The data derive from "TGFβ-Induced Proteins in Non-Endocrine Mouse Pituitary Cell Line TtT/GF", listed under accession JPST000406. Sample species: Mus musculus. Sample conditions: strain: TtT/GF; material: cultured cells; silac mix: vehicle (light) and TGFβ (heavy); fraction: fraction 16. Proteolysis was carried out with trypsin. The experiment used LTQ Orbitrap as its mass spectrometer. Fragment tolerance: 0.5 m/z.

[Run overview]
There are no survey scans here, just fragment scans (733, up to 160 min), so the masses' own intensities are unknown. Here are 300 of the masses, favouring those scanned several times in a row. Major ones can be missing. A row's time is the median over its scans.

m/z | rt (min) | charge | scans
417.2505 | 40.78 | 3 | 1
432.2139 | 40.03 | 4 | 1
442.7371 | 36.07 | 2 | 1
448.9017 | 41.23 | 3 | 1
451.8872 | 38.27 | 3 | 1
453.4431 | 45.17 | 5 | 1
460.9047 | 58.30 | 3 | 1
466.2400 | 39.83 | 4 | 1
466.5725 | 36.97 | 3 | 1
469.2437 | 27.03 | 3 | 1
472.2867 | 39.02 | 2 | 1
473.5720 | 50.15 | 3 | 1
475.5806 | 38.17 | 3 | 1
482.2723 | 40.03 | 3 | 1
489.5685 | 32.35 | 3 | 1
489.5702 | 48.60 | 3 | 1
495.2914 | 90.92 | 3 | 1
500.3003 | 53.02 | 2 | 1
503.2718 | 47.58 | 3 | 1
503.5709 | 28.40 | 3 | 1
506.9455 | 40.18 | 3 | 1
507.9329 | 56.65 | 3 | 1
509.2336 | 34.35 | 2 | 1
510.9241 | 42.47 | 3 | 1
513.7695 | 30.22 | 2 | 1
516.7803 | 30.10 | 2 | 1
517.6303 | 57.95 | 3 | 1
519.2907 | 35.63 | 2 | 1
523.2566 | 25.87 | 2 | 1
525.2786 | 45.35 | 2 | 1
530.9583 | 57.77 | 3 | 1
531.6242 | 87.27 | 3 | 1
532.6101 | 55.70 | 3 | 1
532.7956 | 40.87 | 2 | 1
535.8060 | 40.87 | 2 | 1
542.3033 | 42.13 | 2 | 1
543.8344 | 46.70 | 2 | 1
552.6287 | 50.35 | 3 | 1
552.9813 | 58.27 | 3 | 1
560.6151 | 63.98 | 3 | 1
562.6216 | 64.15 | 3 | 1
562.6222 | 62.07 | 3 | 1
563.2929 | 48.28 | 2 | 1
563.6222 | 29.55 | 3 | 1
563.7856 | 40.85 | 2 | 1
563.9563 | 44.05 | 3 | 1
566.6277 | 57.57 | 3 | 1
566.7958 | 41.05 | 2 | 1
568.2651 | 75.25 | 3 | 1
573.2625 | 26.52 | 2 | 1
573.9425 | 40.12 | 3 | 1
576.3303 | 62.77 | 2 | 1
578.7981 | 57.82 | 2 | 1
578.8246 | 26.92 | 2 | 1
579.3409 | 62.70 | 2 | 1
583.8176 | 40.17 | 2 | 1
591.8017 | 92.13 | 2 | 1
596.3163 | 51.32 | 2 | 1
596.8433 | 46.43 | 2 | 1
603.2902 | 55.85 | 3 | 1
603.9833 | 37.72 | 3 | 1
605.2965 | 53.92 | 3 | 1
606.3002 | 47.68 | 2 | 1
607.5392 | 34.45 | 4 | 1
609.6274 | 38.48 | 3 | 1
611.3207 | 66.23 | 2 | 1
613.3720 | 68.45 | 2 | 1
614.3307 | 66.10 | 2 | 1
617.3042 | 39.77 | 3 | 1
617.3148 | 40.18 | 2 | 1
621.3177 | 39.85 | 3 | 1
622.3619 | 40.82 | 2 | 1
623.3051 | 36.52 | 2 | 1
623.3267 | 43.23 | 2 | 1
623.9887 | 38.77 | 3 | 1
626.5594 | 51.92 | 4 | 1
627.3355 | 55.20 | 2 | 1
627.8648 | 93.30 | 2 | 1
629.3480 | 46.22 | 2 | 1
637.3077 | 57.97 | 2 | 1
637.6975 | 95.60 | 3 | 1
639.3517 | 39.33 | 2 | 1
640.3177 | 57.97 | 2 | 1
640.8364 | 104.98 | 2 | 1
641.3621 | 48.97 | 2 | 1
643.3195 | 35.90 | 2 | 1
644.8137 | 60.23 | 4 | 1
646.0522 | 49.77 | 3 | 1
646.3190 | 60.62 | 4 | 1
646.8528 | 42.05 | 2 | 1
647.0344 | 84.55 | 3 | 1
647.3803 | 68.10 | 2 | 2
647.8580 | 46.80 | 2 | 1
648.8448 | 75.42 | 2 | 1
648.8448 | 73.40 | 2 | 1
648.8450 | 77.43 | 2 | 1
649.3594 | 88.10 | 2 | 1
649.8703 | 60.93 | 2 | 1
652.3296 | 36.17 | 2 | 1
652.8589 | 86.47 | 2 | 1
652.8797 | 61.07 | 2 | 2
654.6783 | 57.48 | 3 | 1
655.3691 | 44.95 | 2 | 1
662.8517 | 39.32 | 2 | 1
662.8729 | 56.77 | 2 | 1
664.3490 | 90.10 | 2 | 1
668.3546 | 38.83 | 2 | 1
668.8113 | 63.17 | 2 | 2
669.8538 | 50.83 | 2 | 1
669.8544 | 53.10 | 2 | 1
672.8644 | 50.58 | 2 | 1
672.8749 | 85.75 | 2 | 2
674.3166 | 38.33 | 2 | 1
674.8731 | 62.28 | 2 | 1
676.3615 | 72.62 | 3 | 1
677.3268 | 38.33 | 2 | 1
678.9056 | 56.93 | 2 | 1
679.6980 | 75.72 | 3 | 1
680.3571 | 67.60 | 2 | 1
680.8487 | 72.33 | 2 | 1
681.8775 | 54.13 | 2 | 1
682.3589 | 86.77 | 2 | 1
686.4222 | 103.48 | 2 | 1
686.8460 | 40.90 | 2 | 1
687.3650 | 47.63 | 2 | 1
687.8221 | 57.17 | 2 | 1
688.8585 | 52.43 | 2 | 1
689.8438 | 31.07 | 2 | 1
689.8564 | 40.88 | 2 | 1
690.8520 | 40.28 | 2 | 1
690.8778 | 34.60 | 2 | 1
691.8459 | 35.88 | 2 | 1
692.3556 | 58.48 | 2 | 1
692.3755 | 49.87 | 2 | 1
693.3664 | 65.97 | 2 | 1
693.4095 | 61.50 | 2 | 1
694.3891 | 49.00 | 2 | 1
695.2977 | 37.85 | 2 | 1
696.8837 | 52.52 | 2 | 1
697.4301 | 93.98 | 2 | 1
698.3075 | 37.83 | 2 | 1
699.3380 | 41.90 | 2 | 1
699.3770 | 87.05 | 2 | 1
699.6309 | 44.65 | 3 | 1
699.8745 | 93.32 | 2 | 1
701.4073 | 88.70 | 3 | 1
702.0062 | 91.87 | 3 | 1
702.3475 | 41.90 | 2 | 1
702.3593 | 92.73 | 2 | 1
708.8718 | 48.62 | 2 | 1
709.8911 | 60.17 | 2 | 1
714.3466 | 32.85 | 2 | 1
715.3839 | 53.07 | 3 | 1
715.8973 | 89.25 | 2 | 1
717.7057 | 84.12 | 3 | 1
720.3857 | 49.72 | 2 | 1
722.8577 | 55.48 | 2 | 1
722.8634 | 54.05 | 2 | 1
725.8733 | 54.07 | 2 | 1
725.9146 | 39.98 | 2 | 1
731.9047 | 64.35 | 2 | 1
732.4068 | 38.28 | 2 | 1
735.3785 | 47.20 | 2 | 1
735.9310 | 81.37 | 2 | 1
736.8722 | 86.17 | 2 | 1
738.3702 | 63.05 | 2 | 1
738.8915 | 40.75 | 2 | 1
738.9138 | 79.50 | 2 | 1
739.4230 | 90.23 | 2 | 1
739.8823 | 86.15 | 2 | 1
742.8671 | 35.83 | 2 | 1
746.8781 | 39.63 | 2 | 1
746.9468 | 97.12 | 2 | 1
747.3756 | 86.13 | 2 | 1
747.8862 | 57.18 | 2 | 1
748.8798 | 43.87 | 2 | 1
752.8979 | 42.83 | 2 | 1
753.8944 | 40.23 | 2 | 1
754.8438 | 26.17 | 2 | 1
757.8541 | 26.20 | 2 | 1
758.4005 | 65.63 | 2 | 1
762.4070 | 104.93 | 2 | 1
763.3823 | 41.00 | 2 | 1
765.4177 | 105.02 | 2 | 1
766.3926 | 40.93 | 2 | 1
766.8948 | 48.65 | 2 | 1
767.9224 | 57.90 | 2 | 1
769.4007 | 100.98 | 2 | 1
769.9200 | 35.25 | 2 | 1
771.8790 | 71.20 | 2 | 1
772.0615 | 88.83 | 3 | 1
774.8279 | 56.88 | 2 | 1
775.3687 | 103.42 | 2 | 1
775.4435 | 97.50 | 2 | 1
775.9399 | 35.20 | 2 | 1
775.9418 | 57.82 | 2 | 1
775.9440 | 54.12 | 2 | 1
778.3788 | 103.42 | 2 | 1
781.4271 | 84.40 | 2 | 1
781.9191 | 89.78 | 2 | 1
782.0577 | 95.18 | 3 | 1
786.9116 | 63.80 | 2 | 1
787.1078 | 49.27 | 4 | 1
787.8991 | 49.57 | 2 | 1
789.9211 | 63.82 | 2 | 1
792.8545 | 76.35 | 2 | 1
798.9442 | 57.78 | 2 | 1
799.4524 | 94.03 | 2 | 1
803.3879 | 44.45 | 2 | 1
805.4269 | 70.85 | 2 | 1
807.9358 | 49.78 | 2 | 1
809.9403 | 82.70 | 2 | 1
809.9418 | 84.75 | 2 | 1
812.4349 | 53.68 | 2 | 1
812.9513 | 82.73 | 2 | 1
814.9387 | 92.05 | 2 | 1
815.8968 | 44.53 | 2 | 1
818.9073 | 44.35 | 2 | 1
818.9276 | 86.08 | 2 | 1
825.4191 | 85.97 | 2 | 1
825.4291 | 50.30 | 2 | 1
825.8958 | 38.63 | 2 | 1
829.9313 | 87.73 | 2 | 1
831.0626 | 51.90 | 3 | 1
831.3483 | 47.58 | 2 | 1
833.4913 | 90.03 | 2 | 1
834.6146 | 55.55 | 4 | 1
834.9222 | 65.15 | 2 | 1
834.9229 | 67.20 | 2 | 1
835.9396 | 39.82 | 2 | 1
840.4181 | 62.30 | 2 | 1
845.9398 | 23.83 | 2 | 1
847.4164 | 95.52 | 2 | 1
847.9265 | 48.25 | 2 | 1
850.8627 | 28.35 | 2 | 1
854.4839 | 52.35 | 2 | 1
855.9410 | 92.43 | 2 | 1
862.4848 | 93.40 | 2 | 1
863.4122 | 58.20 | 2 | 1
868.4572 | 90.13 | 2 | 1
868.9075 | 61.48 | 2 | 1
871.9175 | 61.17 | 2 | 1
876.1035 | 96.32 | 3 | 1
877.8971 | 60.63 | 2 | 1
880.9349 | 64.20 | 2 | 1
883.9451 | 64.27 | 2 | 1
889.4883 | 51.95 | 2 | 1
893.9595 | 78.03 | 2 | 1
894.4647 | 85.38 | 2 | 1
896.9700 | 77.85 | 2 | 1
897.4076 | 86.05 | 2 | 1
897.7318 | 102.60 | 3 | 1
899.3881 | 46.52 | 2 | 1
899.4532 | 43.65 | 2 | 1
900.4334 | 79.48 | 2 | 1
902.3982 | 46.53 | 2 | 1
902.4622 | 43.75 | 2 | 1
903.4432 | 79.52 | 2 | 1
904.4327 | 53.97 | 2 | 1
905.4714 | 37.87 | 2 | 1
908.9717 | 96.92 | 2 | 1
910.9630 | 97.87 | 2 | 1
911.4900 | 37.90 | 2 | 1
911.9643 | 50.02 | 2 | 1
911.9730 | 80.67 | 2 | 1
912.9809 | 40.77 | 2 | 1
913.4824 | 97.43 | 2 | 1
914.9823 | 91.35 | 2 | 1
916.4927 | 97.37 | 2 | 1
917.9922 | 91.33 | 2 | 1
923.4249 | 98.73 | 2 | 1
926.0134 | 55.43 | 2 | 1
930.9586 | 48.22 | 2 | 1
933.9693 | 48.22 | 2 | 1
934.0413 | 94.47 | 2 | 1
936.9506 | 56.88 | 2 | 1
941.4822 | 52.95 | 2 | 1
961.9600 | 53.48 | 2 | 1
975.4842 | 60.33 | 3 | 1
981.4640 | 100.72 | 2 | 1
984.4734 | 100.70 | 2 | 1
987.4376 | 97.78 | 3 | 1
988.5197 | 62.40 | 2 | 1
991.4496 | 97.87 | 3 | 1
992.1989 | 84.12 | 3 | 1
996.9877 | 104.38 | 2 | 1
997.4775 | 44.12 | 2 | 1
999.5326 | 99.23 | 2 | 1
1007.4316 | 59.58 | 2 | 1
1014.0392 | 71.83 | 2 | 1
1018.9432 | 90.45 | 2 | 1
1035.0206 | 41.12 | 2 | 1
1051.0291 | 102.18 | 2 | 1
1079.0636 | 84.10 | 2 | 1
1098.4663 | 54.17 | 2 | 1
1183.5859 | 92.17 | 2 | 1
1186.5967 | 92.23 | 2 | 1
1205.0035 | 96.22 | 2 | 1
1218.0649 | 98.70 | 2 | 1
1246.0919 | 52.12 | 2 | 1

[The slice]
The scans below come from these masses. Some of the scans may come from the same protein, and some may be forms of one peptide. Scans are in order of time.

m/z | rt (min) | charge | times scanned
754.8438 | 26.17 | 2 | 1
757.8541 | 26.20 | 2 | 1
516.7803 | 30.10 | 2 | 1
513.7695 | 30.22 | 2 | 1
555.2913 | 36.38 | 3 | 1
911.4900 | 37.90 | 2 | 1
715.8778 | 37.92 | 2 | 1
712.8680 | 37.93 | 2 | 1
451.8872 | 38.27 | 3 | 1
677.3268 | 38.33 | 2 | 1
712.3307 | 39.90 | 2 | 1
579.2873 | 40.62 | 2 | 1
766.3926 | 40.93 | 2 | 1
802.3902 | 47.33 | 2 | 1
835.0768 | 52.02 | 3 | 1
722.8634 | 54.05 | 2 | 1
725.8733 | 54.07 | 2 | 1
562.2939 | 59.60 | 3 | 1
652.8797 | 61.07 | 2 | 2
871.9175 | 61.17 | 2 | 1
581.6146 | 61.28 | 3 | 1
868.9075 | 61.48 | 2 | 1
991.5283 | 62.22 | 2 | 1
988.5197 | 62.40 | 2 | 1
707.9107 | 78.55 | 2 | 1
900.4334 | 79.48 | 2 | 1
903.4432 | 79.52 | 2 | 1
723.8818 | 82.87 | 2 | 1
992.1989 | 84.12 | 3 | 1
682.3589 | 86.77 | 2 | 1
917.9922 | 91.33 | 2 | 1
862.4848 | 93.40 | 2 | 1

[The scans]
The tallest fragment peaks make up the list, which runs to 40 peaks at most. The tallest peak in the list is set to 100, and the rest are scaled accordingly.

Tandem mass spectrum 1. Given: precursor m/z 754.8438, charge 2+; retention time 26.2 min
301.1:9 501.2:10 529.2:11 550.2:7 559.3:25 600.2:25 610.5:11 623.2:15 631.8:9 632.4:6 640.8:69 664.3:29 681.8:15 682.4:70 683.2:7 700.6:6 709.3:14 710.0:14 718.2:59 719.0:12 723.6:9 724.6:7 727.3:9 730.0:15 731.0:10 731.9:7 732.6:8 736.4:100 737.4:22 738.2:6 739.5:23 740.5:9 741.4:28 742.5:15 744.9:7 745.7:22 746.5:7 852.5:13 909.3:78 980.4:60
Annotation: 852.5 (y8+); 909.3 (y9+); 980.4 (y10+); 559.3 (y11++); 640.8 (y12++); 529.2 (b4+); 600.2 (b5+); 681.8 (b13++); 550.2 (y11-H2O++); 631.8 (y12-H2O++); 501.2 (a4+); 745.7 (precursor-H2O++)
Sequence: VEYHAGGSTQNSMK
Assignment confidence: 0.90

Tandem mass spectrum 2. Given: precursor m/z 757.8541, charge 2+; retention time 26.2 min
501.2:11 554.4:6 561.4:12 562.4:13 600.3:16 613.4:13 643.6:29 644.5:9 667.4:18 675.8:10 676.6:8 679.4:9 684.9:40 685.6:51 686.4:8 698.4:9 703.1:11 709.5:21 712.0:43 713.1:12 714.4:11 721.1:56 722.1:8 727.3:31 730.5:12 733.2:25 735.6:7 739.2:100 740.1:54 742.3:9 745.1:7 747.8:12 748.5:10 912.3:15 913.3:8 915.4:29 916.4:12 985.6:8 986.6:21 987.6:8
Relative to scan 1, the neutral mass is about 6.02 Da heavier. Shared peaks include that scan's b5+. Shifted by that mass, divided by the ion's charge: that scan's y9+ to 915.4, y10+ to 986.6, y11++ to 562.4.
Annotation: 613.4 (y5+); 915.4 (y9+); 986.6 (y10+); 562.4 (y11++); 600.3 (b5+); 714.4 (y6+ or b7+); 916.4 (y9+ isotope); 987.6 (y10+ isotope)
Sequence: VEYHAGGSTQNSMK(+6.02)
Assignment confidence: 0.90

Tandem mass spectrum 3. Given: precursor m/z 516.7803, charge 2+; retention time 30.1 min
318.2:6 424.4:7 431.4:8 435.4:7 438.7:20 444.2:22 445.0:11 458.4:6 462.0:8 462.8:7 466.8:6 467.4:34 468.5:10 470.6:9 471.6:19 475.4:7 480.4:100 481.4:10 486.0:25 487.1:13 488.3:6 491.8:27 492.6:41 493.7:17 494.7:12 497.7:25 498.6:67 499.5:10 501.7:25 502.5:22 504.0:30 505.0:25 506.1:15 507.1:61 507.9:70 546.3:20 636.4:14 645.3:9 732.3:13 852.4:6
Annotation: 318.2 (y2+); 431.4 (y3+); 546.3 (y4+); 645.3 (y5+); 732.3 (y6+); 438.7 (y8++); 467.4 (y9++); 852.4 (b9+); 458.4 (y9-H2O++); 507.9 (precursor-H2O++)
Sequence: VGGSSVDLHR(+6.02)
Assignment confidence: 0.99

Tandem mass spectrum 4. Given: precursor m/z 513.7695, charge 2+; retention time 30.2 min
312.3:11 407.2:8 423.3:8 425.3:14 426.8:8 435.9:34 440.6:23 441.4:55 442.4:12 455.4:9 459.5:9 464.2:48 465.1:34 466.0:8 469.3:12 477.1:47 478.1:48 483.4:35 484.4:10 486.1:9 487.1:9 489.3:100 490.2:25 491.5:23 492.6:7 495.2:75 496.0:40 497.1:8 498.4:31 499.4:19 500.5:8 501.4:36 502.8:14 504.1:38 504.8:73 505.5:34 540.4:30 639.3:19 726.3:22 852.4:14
Against scan 3, the neutral mass is about 6.02 Da lighter. Shared peaks include scan 3's b9+. Shifted by that mass: that scan's y2+ to 312.3, y3+ to 425.3, y4+ to 540.4, y5+ to 639.3, y6+ to 726.3.
Annotation: 312.3 (y2+); 425.3 (y3+); 540.4 (y4+); 639.3 (y5+); 726.3 (y6+); 435.9 (y8++); 464.2 (y9++); 487.1 (b6+); 852.4 (b9+); 407.2 (y3-H2O+ or y7++); 426.8 (b9++ or y8-H2O++); 504.8 (precursor-H2O++)
Sequence: VGGSSVDLHR
Assignment confidence: 0.99

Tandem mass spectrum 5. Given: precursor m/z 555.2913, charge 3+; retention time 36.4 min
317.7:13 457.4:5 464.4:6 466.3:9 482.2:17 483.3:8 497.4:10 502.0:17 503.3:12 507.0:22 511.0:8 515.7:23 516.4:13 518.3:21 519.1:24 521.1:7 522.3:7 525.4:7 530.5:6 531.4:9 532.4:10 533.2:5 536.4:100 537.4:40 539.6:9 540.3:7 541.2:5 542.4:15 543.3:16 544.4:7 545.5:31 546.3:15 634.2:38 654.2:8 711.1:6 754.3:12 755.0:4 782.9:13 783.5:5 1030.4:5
Annotation: 634.2 (y7+); 317.7 (y7++); 539.6 (y11++); 654.2 (y13++); 711.1 (y14++); 754.3 (y15++); 503.3 (y15+++); 782.9 (y16++); 522.3 (y16+++); 466.3 (b9++); 1030.4 (b10+); 515.7 (b10++); 457.4 (b9-H2O++); 507.0 (b10-H2O++)
Sequence: VGSLDNAHHVPGGGNVK(+6.02)
Assignment confidence: 0.99

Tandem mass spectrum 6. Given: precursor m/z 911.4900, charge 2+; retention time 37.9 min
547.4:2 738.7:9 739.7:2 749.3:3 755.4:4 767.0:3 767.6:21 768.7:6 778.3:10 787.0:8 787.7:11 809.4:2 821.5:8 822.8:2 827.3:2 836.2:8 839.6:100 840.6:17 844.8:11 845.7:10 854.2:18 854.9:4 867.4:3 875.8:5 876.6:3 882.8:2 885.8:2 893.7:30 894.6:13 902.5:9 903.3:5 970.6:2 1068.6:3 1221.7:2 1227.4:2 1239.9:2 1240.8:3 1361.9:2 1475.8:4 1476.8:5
Annotation: 755.4 (y7+); 787.0 (y15++); 854.2 (y16++); 1221.7 (y12-H2O+); 778.3 (b7-H2O+); 738.7 (y14++ or b14++); 902.5 (precursor-H2O++)
Sequence: DK(+6.02)PHVNVGTIGHVDHGK(+6.02)
Assignment confidence: 0.40

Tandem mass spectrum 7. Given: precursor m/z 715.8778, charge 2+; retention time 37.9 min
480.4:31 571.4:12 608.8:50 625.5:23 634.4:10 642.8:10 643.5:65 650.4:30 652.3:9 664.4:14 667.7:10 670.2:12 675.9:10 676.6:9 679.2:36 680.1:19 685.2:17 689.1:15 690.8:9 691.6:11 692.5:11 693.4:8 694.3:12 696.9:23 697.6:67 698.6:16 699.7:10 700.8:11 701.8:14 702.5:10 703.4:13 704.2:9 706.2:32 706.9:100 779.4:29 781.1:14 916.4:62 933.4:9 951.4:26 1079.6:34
Annotation: 480.4 (y4+); 650.4 (y6+); 779.4 (y7+); 916.4 (y8+); 1079.6 (y9+); 608.8 (y10++); 652.3 (b5+); 951.4 (b8+); 634.4 (b5-H2O+); 933.4 (b8-H2O+); 706.9 (precursor-H2O++)
Sequence: LTHYHEGLPTTR(+6.02)
Assignment confidence: 0.99

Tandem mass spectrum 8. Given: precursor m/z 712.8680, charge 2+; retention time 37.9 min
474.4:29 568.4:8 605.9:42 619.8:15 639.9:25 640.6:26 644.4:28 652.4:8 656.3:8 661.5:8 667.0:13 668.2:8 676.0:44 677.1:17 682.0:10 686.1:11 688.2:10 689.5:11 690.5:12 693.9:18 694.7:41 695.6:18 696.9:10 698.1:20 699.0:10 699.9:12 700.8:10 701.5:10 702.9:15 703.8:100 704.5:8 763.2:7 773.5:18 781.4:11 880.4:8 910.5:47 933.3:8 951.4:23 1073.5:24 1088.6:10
Compared with scan 7, the neutral mass is about 6.02 Da lighter. The peaks in common include that scan's b5+ and b8+. Shifted by that mass: that scan's y4+ to 474.4, y6+ to 644.4, y7+ to 773.5, y8+ to 910.5, y9+ to 1073.5.
Annotation: 474.4 (y4+); 644.4 (y6+); 773.5 (y7+); 910.5 (y8+); 1073.5 (y9+); 605.9 (y10++); 656.3 (y11++); 652.4 (b5+); 781.4 (b6+); 951.4 (b8+); 763.2 (b6-H2O+); 933.3 (b8-H2O+); 703.8 (precursor-H2O++)
Sequence: LTHYHEGLPTTR
Assignment confidence: 0.99

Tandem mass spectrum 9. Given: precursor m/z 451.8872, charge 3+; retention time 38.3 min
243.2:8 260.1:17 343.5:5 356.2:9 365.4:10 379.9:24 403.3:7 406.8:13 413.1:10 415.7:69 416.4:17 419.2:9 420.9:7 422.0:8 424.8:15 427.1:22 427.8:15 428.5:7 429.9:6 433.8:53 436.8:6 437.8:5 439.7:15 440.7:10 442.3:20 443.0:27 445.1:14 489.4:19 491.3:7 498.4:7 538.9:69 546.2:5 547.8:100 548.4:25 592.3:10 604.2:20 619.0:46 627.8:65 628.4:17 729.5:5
Annotation: 491.3 (y3+); 592.3 (y4+); 729.5 (y5+); 365.4 (y5++); 433.8 (y6++); 498.4 (y7++); 547.8 (y8++); 627.8 (y9++); 419.2 (y9+++); 260.1 (b2+); 538.9 (y8-H2O++); 619.0 (y9-H2O++)
Sequence: VC(+57.02)VEHHTFYR(+6.02)
Assignment confidence: 0.99

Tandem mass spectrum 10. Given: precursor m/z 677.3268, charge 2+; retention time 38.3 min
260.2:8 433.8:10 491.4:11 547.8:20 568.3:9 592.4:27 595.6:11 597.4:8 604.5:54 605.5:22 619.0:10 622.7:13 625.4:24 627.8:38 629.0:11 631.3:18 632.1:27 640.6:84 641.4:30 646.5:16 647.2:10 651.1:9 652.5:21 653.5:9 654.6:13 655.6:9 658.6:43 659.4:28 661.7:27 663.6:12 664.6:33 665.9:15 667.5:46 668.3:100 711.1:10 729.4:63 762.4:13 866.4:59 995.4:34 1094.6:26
Same neutral mass as scan 9, at another charge and at about the same time. Recurring here: scan 9's b2+, y3+, y4+, y5+, y6++, y8++ and y9++.
Annotation: 491.4 (y3+); 592.4 (y4+); 729.4 (y5+); 866.4 (y6+); 433.8 (y6++); 995.4 (y7+); 1094.6 (y8+); 547.8 (y8++); 627.8 (y9++); 260.2 (b2+); 625.4 (b5+); 762.4 (b6+); 597.4 (a5+); 668.3 (precursor-H2O++)
Sequence: VC(+57.02)VEHHTFYR(+6.02)
Assignment confidence: 0.99

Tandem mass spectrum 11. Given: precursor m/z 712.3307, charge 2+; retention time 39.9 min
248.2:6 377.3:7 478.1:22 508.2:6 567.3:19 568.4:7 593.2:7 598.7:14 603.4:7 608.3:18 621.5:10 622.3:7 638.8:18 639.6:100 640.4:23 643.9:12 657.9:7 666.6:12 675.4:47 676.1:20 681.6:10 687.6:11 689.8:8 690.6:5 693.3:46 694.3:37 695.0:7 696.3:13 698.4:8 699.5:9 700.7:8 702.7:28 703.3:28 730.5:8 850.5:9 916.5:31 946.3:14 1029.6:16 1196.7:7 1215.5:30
Annotation: 478.1 (y3+); 593.2 (y4+); 916.5 (y6+); 1029.6 (y7+); 1215.5 (y8+); 608.3 (y8++); 643.9 (y9++); 508.2 (b4+); 946.3 (b7+); 377.3 (b3-H2O+); 703.3 (precursor-H2O++)
Sequence: HAWIWHDC(+57.02)HR(+6.02)
Assignment confidence: 0.99

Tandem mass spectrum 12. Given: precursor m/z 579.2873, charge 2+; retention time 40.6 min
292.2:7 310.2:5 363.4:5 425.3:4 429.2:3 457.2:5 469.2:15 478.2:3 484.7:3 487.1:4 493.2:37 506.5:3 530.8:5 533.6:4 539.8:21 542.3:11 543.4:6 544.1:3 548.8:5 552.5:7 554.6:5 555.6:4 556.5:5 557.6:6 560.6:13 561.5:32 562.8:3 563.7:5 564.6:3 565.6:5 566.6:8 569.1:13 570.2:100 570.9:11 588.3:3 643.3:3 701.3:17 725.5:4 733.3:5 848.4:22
Annotation: 425.3 (y4+); 588.3 (y5+); 701.3 (y6+); 848.4 (y7+); 493.2 (y8++); 310.2 (b3+); 457.2 (b4+); 733.3 (b6+); 292.2 (b3-H2O+); 429.2 (a4+)
Sequence: GDHFLYTNGK(+6.02)
Assignment confidence: 0.99

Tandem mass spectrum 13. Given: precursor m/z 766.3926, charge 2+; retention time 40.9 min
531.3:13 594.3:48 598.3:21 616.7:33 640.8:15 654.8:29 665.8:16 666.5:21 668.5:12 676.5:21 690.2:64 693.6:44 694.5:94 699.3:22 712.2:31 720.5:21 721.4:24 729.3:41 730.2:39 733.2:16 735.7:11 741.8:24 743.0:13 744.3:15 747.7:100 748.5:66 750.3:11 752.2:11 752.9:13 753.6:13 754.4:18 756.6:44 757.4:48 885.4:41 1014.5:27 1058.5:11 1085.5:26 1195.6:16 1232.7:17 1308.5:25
Annotation: 531.3 (y5+); 668.5 (y6+); 885.4 (y8+); 1014.5 (y9+); 1085.5 (y10+); 1232.7 (y11+); 616.7 (y11++); 666.5 (y12++); 1058.5 (b10+); 1195.6 (b11+); 598.3 (b11++); 1308.5 (b12+); 654.8 (b12++); 690.2 (b13++); 757.4 (precursor-H2O++)
Sequence: VTVFAEGC(+57.02)HGHLAK(+6.02)
Assignment confidence: 0.99

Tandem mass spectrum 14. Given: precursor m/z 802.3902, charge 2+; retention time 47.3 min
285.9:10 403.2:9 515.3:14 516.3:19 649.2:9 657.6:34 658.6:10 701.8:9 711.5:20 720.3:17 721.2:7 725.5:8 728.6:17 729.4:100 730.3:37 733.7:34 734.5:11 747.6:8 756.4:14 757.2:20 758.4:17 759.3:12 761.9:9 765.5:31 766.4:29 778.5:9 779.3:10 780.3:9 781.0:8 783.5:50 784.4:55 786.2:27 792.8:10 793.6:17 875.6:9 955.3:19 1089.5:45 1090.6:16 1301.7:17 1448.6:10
Annotation: 515.3 (y4+); 778.5 (y6+); 875.6 (y7+); 729.4 (b6+); 1089.5 (b9+); 1301.7 (b11+); 1448.6 (b12+); 793.6 (precursor-H2O++); 730.3 (b6+ isotope); 1090.6 (b9+ isotope)
Sequence: R(+6.02)TGC(+57.02)TFPEK(+6.02)PDFH
Assignment confidence: 0.99

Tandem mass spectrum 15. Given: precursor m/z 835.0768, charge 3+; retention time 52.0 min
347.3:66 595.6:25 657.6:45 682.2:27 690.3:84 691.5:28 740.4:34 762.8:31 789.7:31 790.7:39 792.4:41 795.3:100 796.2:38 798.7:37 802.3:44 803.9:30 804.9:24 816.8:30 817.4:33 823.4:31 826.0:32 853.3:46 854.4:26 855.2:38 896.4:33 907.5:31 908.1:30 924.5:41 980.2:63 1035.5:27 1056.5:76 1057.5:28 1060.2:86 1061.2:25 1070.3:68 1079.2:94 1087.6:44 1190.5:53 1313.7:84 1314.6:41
Annotation: 347.3 (y3+); 690.3 (y8+); 853.3 (y9+); 924.5 (y10+); 1087.6 (y11+); 1313.7 (y13+); 657.6 (y13++); 855.2 (y16++); 980.2 (y18++); 1060.2 (y19++); 740.4 (y20+++); 802.3 (y22+++); 682.2 (b6+); 795.3 (b7+); 896.4 (b8+); 1056.5 (b9+); 1190.5 (b10+); 595.6 (b10++); 790.7 (b13++); 826.0 (b14++); 907.5 (b15++); 1035.5 (b19++); 1079.2 (b20++); 691.5 (y8+ isotope); 796.2 (b7+ isotope); 854.4 (y9+ isotope); 1057.5 (b9+ isotope); 1314.6 (y13+ isotope)
Sequence: VGEVC(+57.02)HITC(+57.02)K(+6.02)PEYAYGAAGSPPK(+6.02)
Assignment confidence: 0.99

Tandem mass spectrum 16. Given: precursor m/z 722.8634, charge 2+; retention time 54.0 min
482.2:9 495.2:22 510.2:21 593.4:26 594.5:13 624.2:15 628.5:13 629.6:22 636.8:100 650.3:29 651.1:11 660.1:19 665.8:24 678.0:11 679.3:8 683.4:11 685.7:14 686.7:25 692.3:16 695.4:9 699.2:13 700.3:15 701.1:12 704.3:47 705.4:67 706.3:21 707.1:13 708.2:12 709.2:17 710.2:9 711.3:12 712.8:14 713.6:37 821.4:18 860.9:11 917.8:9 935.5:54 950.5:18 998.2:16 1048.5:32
Annotation: 495.2 (y4+); 821.4 (y7+); 935.5 (y8+); 1048.5 (y9+); 593.4 (y10++); 636.8 (y11++); 510.2 (b5+); 624.2 (b6+); 950.5 (b9+); 482.2 (a5+); 705.4 (b7-H2O+ or y6-NH3+); 713.6 (precursor-H2O++)
Sequence: GDSHLNVQVSNFK
Assignment confidence: 0.99

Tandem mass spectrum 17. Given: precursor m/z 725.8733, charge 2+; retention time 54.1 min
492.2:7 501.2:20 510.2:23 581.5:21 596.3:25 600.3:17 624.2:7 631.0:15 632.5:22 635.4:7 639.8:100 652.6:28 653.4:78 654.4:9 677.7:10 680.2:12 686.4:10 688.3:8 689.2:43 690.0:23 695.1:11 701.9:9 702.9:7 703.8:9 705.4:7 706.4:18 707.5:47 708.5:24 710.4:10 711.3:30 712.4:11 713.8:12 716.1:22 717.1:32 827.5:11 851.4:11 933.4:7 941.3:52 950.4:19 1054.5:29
Relative to scan 16, the neutral mass is about 6.02 Da heavier. Shared peaks include scan 16's b5+, b6+ and b9+. Shifted by that mass, divided by the ion's charge: that scan's y4+ to 501.2, y7+ to 827.5, y8+ to 941.3, y9+ to 1054.5, y10++ to 596.3.
Annotation: 501.2 (y4+); 600.3 (y5+); 827.5 (y7+); 941.3 (y8+); 1054.5 (y9+); 596.3 (y10++); 639.8 (y11++); 510.2 (b5+); 624.2 (b6+); 851.4 (b8+); 950.4 (b9+); 711.3 (y6-NH3+); 492.2 (b5-H2O+); 705.4 (b7-H2O+); 933.4 (b9-NH3+); 717.1 (precursor-H2O++); 712.4 (y6-NH3+ isotope)
Sequence: GDSHLNVQVSNFK(+6.02)
Assignment confidence: 0.99

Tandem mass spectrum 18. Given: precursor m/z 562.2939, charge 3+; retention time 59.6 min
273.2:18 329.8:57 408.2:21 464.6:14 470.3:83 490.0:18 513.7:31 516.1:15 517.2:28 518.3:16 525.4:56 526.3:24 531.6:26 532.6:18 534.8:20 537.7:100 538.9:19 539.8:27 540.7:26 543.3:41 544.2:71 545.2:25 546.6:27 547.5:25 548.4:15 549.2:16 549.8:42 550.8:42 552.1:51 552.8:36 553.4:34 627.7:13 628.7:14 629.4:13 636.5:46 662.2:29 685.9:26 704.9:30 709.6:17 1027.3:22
Annotation: 273.2 (y4++); 329.8 (y5++); 543.3 (y9++); 636.5 (y10++); 704.9 (y11++); 1027.3 (b8+); 408.2 (y3+ or b6++); 470.3 (y11+++ or y8-H2O++)
Sequence: LYHWQSPDIHQVR(+6.02)
Assignment confidence: 0.98

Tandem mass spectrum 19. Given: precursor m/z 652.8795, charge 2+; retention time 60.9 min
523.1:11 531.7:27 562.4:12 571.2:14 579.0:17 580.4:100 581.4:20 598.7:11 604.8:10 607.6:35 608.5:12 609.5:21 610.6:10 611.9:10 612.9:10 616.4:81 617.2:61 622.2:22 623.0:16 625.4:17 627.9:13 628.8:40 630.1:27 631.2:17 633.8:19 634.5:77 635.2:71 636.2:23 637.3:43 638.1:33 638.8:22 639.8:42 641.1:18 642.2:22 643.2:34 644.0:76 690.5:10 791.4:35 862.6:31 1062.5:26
Annotation: 690.5 (y6+); 791.4 (y7+); 862.6 (y8+); 1062.5 (y10+); 531.7 (y10++); 571.2 (y5-H2O+); 644.0 (precursor-H2O++)
Sequence: LESIATTLVSHK(+6.02)
Assignment confidence: 0.45

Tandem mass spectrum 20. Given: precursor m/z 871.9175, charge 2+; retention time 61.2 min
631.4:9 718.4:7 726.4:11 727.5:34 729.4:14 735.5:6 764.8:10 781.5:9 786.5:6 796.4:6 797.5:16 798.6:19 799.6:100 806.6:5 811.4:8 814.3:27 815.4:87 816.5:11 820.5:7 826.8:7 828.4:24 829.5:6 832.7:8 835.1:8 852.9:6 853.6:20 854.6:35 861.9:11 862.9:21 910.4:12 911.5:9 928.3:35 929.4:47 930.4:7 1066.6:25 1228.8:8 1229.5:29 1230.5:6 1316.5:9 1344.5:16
Annotation: 631.4 (y5+); 718.4 (y6+); 815.4 (y7+); 929.4 (y8+); 1066.6 (y9+); 1229.5 (y10+); 1344.5 (y11+); 729.4 (y12++); 764.8 (y13++); 814.3 (b7+); 928.3 (b8+); 1316.5 (b12+); 796.4 (b7-H2O+); 910.4 (b8-H2O+); 786.5 (a7+); 862.9 (precursor-H2O++); 816.5 (y7+ isotope); 911.5 (b8-H2O+ isotope); 930.4 (y8+ isotope); 1230.5 (y10+ isotope)
Sequence: LTALDYHNPSGFNC(+57.02)K(+6.02)
Assignment confidence: 0.99

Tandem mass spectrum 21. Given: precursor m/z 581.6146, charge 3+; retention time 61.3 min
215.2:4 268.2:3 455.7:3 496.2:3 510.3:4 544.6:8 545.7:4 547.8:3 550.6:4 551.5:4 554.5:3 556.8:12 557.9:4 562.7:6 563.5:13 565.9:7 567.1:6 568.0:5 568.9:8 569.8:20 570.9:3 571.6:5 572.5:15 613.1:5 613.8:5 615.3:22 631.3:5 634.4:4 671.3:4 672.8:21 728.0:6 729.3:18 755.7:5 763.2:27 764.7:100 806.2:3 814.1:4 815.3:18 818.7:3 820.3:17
The same neutral mass as scan 20, at another charge and at about the same time. Recurring here: scan 20's y5+, y12++ and y13++.
Annotation: 631.3 (y5+); 615.3 (y10++); 672.8 (y11++); 729.3 (y12++); 764.7 (y13++); 215.2 (b2+); 556.8 (b10++); 268.2 (b3-H2O+); 815.3 (y7+ or y14++)
Sequence: LTALDYHNPSGFNC(+57.02)K(+6.02)
Assignment confidence: 0.99

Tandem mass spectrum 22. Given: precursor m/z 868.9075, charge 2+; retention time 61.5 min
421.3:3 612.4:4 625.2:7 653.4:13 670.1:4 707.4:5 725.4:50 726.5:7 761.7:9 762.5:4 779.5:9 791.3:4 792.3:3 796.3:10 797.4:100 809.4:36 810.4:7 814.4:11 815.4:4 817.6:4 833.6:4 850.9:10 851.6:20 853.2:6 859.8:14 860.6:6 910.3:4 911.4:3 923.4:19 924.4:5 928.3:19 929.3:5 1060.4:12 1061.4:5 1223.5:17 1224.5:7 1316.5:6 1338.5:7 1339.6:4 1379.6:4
Against scan 20, this peptide measures about 6.02 Da lighter. Recurring here: scan 20's b7+, b8+ and b12+. Shifted by that mass: scan 20's y5+ to 625.2, y7+ to 809.4, y8+ to 923.4, y9+ to 1060.4, y10+ to 1223.5.
Annotation: 421.3 (y3+); 625.2 (y5+); 809.4 (y7+); 923.4 (y8+); 1060.4 (y9+); 1223.5 (y10+); 612.4 (y10++); 1338.5 (y11+); 761.7 (y13++); 814.4 (b7+); 928.3 (b8+); 1316.5 (b12+); 791.3 (y7-H2O+); 796.3 (b7-H2O+); 910.3 (b8-H2O+); 859.8 (precursor-H2O++); 810.4 (y7+ isotope); 815.4 (b7+ isotope); 924.4 (y8+ isotope); 929.3 (b8+ isotope); 1061.4 (y9+ isotope); 1224.5 (y10+ isotope); 1339.6 (y11+ isotope)
Sequence: LTALDYHNPSGFNC(+57.02)K
Assignment confidence: 0.99

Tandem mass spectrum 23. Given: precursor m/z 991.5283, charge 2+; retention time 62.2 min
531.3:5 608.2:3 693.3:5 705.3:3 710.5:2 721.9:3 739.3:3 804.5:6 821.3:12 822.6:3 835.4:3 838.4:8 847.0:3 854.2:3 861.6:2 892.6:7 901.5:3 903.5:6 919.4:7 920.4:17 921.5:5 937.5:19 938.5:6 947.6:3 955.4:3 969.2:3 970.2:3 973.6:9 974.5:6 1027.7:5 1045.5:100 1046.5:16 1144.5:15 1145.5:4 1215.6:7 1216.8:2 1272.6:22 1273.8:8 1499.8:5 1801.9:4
Annotation: 531.3 (y4+); 861.6 (y7+); 1045.5 (y9+); 1144.5 (y10+); 1215.6 (y11+); 608.2 (y11++); 1272.6 (y12+); 1499.8 (y14+); 835.4 (y16++); 710.5 (b7+); 838.4 (b9+); 937.5 (b10+); 1801.9 (b18+); 901.5 (b18++); 693.3 (b7-NH3+); 821.3 (b9-NH3+); 919.4 (b10-H2O+); 920.4 (b10-NH3+); 739.3 (a8+); 921.5 (b10-NH3+ isotope); 938.5 (b10+ isotope); 1046.5 (y9+ isotope); 1145.5 (y10+ isotope); 1216.8 (y11+ isotope); 1273.8 (y12+ isotope)
Sequence: VVNVANLGAVPSSQDNVHR(+6.02)
Assignment confidence: 0.99

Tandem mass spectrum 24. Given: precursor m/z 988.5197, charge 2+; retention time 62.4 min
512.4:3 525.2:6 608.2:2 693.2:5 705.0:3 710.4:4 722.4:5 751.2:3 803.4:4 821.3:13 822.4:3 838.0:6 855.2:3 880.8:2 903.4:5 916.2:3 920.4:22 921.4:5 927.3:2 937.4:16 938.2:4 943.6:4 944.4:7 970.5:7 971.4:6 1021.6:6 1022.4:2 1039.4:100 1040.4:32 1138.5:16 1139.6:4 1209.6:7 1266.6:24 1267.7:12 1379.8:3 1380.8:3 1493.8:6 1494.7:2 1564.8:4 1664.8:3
Against scan 23, the neutral mass is about 6.02 Da lighter. Shared peaks include that scan's b7+ and b10+. Shifted by that mass: scan 23's y4+ to 525.2, y7+ to 855.2, y9+ to 1039.4, y10+ to 1138.5, y11+ to 1209.6.
Annotation: 525.2 (y4+); 855.2 (y7+); 1039.4 (y9+); 1138.5 (y10+); 1209.6 (y11+); 1266.6 (y12+); 1379.8 (y13+); 1493.8 (y14+); 1564.8 (y15+); 710.4 (b7+); 937.4 (b10+); 1664.8 (b17+); 751.2 (y6-NH3+); 821.3 (b9-NH3+); 920.4 (b10-NH3+); 822.4 (b9-NH3+ isotope); 921.4 (b10-NH3+ isotope); 1040.4 (y9+ isotope); 1139.6 (y10+ isotope); 1267.7 (y12+ isotope); 1380.8 (y13+ isotope); 1494.7 (y14+ isotope)
Sequence: VVNVANLGAVPSSQDNVHR
Assignment confidence: 0.99

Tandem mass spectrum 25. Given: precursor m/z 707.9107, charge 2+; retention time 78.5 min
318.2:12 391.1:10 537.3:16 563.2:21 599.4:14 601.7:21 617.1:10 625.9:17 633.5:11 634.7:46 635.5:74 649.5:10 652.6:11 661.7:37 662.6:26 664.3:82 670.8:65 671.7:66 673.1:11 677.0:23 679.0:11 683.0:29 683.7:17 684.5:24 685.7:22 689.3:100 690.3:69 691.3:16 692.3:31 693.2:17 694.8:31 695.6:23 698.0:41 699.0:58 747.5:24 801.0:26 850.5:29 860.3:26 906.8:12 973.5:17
Annotation: 318.2 (y2+); 634.7 (y5+); 747.5 (y6+); 973.5 (y8+); 699.0 (precursor-H2O++)
Sequence: VLTQLLLNSDHR(+6.02)
Assignment confidence: 0.70

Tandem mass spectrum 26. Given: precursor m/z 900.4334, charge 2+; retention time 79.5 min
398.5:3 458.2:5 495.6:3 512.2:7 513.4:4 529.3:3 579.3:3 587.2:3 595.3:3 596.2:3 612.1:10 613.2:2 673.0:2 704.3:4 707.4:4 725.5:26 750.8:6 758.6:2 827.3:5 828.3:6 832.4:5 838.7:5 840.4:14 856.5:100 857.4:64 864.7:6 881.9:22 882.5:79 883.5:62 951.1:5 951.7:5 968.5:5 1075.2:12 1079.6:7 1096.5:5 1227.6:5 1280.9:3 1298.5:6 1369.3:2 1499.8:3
Annotation: 458.2 (y4+); 529.3 (y5+); 725.5 (y7+); 840.4 (y8+); 968.5 (y9+); 1096.5 (y10+); 1227.6 (y11+); 1298.5 (y12+); 750.8 (y14++); 704.3 (b6+); 832.4 (b7+); 512.2 (y5-NH3+); 707.4 (y7-H2O+); 1079.6 (y10-NH3+)
Sequence: LWMAAMQQDPVASSHK
Assignment confidence: 0.99

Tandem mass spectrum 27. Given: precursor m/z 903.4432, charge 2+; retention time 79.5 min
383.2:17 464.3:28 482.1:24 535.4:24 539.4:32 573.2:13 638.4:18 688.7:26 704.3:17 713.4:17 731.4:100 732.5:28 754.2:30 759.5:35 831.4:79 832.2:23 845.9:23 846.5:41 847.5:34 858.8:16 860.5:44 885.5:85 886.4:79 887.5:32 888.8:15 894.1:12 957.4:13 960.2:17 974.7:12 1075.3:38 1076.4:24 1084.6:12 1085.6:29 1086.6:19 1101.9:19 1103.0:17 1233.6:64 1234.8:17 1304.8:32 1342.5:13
Against scan 26, the neutral mass is about 6.02 Da heavier. Recurring here: that scan's b6+. Shifted by that mass: scan 26's y4+ to 464.3, y5+ to 535.4, y7+ to 731.4, y8+ to 846.5, y9+ to 974.7.
Annotation: 464.3 (y4+); 535.4 (y5+); 731.4 (y7+); 846.5 (y8+); 974.7 (y9+); 1233.6 (y11+); 1304.8 (y12+); 688.7 (y13++); 754.2 (y14++); 704.3 (b6+); 713.4 (y7-H2O+); 1084.6 (y10-H2O+); 1085.6 (y10-NH3+); 732.5 (y7+ isotope); 1086.6 (y10-NH3+ isotope); 1234.8 (y11+ isotope)
Sequence: LWMAAMQQDPVASSHK(+6.02)
Assignment confidence: 0.99

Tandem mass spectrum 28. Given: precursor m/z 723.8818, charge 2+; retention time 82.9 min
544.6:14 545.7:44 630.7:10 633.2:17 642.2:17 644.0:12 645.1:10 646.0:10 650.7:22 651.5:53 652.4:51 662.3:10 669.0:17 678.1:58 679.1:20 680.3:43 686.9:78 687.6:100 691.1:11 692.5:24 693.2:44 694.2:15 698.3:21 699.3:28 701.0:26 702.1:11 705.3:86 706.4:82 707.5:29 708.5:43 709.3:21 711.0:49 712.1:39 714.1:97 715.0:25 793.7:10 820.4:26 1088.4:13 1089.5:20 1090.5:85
Annotation: nothing assigned
Sequence: none found

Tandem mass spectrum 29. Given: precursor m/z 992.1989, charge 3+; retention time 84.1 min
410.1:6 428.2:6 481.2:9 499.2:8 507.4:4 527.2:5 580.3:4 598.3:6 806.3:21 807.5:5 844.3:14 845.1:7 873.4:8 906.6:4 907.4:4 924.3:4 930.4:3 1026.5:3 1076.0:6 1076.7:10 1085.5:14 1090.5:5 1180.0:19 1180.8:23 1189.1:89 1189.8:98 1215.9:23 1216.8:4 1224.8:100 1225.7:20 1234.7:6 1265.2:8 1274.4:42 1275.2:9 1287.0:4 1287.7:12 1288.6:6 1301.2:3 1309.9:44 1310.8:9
Annotation: 507.4 (y4+); 806.3 (y7+); 1287.7 (y12+); 1189.1 (y23++); 1224.8 (y24++); 1274.4 (y25++); 1309.9 (y26++); 906.6 (y27+++); 930.4 (y28+++); 428.2 (b5+); 527.2 (b6+); 598.3 (b7+); 844.3 (b18++); 1085.5 (b23++); 1234.7 (b26++); 1180.0 (y23-H2O++); 1265.2 (y25-H2O++); 580.3 (b7-H2O+); 1026.5 (b22-H2O++); 1076.0 (b23-H2O++); 1215.9 (y24-H2O++ or y24-NH3++); 1288.6 (y12+ isotope)
Sequence: VSAVAVAPTSVHSSVGHTPIATVPAMPQEK(+6.02)
Assignment confidence: 0.90

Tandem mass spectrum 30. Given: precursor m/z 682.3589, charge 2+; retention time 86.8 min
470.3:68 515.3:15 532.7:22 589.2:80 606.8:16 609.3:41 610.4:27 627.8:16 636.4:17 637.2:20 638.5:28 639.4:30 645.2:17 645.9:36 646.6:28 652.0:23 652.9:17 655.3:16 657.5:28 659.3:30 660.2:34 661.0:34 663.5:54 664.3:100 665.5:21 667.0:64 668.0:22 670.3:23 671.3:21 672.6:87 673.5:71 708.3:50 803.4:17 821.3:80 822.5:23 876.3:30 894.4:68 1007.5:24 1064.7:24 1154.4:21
Annotation: 470.3 (y4+); 708.3 (y6+); 821.3 (y7+); 1007.5 (y8+); 1064.7 (y9+); 532.7 (y9++); 894.4 (b8+); 1154.4 (b10+); 803.4 (y7-H2O+); 876.3 (b8-H2O+); 515.3 (a5+); 589.2 (y10++ or y5-H2O+); 822.5 (y7+ isotope)
Sequence: GELGWLTHPYGK(+6.02)
Assignment confidence: 0.99

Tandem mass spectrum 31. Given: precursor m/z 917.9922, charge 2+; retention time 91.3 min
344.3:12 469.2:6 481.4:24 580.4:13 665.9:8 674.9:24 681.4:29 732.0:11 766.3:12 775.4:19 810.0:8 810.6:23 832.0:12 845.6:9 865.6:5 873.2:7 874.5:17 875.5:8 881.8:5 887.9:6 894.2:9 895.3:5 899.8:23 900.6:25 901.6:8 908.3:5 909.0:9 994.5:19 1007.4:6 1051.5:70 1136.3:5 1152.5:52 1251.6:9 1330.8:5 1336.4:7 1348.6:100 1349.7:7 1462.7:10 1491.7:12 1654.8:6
Annotation: 344.3 (y2+); 481.4 (y3+); 580.4 (y4+); 681.4 (y5+); 810.6 (y6+); 994.5 (y8+); 1051.5 (y9+); 1152.5 (y10+); 1251.6 (y11+); 1348.6 (y12+); 674.9 (y12++); 1462.7 (y13+); 732.0 (y13++); 775.4 (y14++); 832.0 (y15++); 1491.7 (b15+); 1654.8 (b16+); 1330.8 (y12-H2O+); 665.9 (y12-H2O++); 469.2 (b5-H2O+); 766.3 (b8-H2O+); 894.2 (b10-H2O+); 1007.4 (b11-H2O+); 1136.3 (b12-H2O+); 1336.4 (b14-H2O+); 909.0 (precursor-H2O++); 1349.7 (y12+ isotope)
Sequence: ATISNPVTGALETVHYR(+6.02)
Assignment confidence: 0.99

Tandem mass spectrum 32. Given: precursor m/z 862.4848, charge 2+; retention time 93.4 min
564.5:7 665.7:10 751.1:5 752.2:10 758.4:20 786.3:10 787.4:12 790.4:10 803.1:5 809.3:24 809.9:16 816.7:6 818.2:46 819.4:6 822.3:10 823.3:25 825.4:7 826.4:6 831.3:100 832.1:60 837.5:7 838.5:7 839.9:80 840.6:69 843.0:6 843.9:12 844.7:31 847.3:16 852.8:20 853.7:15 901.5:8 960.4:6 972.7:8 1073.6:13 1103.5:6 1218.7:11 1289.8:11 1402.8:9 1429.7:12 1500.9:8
Annotation: 564.5 (y6+); 901.5 (y9+); 972.7 (y10+); 1103.5 (y11+); 1218.7 (y12+); 1289.8 (y13+); 1402.8 (y14+); 758.4 (y15++); 752.2 (b7+); 823.3 (b8+); 960.4 (b9+); 1073.6 (b10+); 1429.7 (b14+); 1500.9 (b15+); 751.1 (b15++); 818.2 (y16-H2O++)
Sequence: AHLLADMAHISGLVAAK(+6.02)
Assignment confidence: 0.99

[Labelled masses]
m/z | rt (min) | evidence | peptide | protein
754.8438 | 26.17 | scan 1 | VEYHAGGSTQNSMK | Adk
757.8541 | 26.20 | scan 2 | VEYHAGGSTQNSMK(+6.02) | Adk
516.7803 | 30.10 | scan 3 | VGGSSVDLHR(+6.02) | Ctnnd1
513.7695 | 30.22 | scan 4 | VGGSSVDLHR | Ctnnd1
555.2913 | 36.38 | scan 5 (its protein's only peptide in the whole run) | VGSLDNAHHVPGGGNVK(+6.02) | Map2 (rests on one peptide)
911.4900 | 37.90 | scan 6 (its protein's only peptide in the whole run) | DK(+6.02)PHVNVGTIGHVDHGK(+6.02) (only a guess) | Tufm, if the peptide is right (rests on one peptide)
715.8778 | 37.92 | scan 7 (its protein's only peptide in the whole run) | LTHYHEGLPTTR(+6.02) | Plod3 (rests on one peptide)
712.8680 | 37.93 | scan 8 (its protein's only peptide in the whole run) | LTHYHEGLPTTR | Plod3 (rests on one peptide)
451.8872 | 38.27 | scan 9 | VC(+57.02)VEHHTFYR(+6.02) | Epb41l2
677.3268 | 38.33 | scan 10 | VC(+57.02)VEHHTFYR(+6.02) | Epb41l2
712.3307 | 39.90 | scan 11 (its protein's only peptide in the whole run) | HAWIWHDC(+57.02)HR(+6.02) | Loxl2 (rests on one peptide)
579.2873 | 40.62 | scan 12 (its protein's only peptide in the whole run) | GDHFLYTNGK(+6.02) | Wdr1 (rests on one peptide)
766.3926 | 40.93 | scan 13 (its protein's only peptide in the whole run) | VTVFAEGC(+57.02)HGHLAK(+6.02) | Etfdh (rests on one peptide)
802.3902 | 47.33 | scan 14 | R(+6.02)TGC(+57.02)TFPEK(+6.02)PDFH | Adk
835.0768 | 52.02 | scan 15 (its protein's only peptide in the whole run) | VGEVC(+57.02)HITC(+57.02)K(+6.02)PEYAYGAAGSPPK(+6.02) | Fkbp4 (rests on one peptide)
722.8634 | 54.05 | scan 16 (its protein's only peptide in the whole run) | GDSHLNVQVSNFK | Mtdh (rests on one peptide)
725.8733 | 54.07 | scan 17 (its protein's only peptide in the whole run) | GDSHLNVQVSNFK(+6.02) | Mtdh (rests on one peptide)
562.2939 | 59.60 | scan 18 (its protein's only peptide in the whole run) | LYHWQSPDIHQVR(+6.02) | Pofut2 (rests on one peptide)
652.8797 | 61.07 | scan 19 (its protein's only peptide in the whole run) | LESIATTLVSHK(+6.02) (only a guess) | Ankfy1, if the peptide is right (rests on one peptide)
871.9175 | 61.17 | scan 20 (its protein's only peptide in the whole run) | LTALDYHNPSGFNC(+57.02)K(+6.02) | RTRAF (rests on one peptide)
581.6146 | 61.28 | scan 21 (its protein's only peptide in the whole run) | LTALDYHNPSGFNC(+57.02)K(+6.02) | RTRAF (rests on one peptide)
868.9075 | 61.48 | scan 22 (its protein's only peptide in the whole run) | LTALDYHNPSGFNC(+57.02)K | RTRAF (rests on one peptide)
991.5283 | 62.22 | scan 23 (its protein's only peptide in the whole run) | VVNVANLGAVPSSQDNVHR(+6.02) | Ap3b1 (rests on one peptide)
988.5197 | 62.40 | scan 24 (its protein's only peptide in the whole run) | VVNVANLGAVPSSQDNVHR | Ap3b1 (rests on one peptide)
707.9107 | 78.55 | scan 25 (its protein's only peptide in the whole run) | VLTQLLLNSDHR(+6.02) (uncertain) | Odr4, if the peptide is right (rests on one peptide)
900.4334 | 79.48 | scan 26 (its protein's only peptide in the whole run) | LWMAAMQQDPVASSHK | Gsto1 (rests on one peptide)
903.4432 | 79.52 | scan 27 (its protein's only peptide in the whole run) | LWMAAMQQDPVASSHK(+6.02) | Gsto1 (rests on one peptide)
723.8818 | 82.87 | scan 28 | unknown | -
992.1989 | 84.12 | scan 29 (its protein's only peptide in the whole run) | VSAVAVAPTSVHSSVGHTPIATVPAMPQEK(+6.02) | Rrbp1 (rests on one peptide)
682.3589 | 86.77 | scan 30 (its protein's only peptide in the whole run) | GELGWLTHPYGK(+6.02) | Epha2 (rests on one peptide)
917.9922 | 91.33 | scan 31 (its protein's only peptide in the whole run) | ATISNPVTGALETVHYR(+6.02) | P4ha1 (rests on one peptide)
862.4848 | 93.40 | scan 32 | AHLLADMAHISGLVAAK(+6.02) | Shmt2

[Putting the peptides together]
- Scans 1, 2 and 14: 2 peptides of Adenosine kinase (Adk, P55264). These scans cover residues 74-87 and 349-361 of its 361 residues.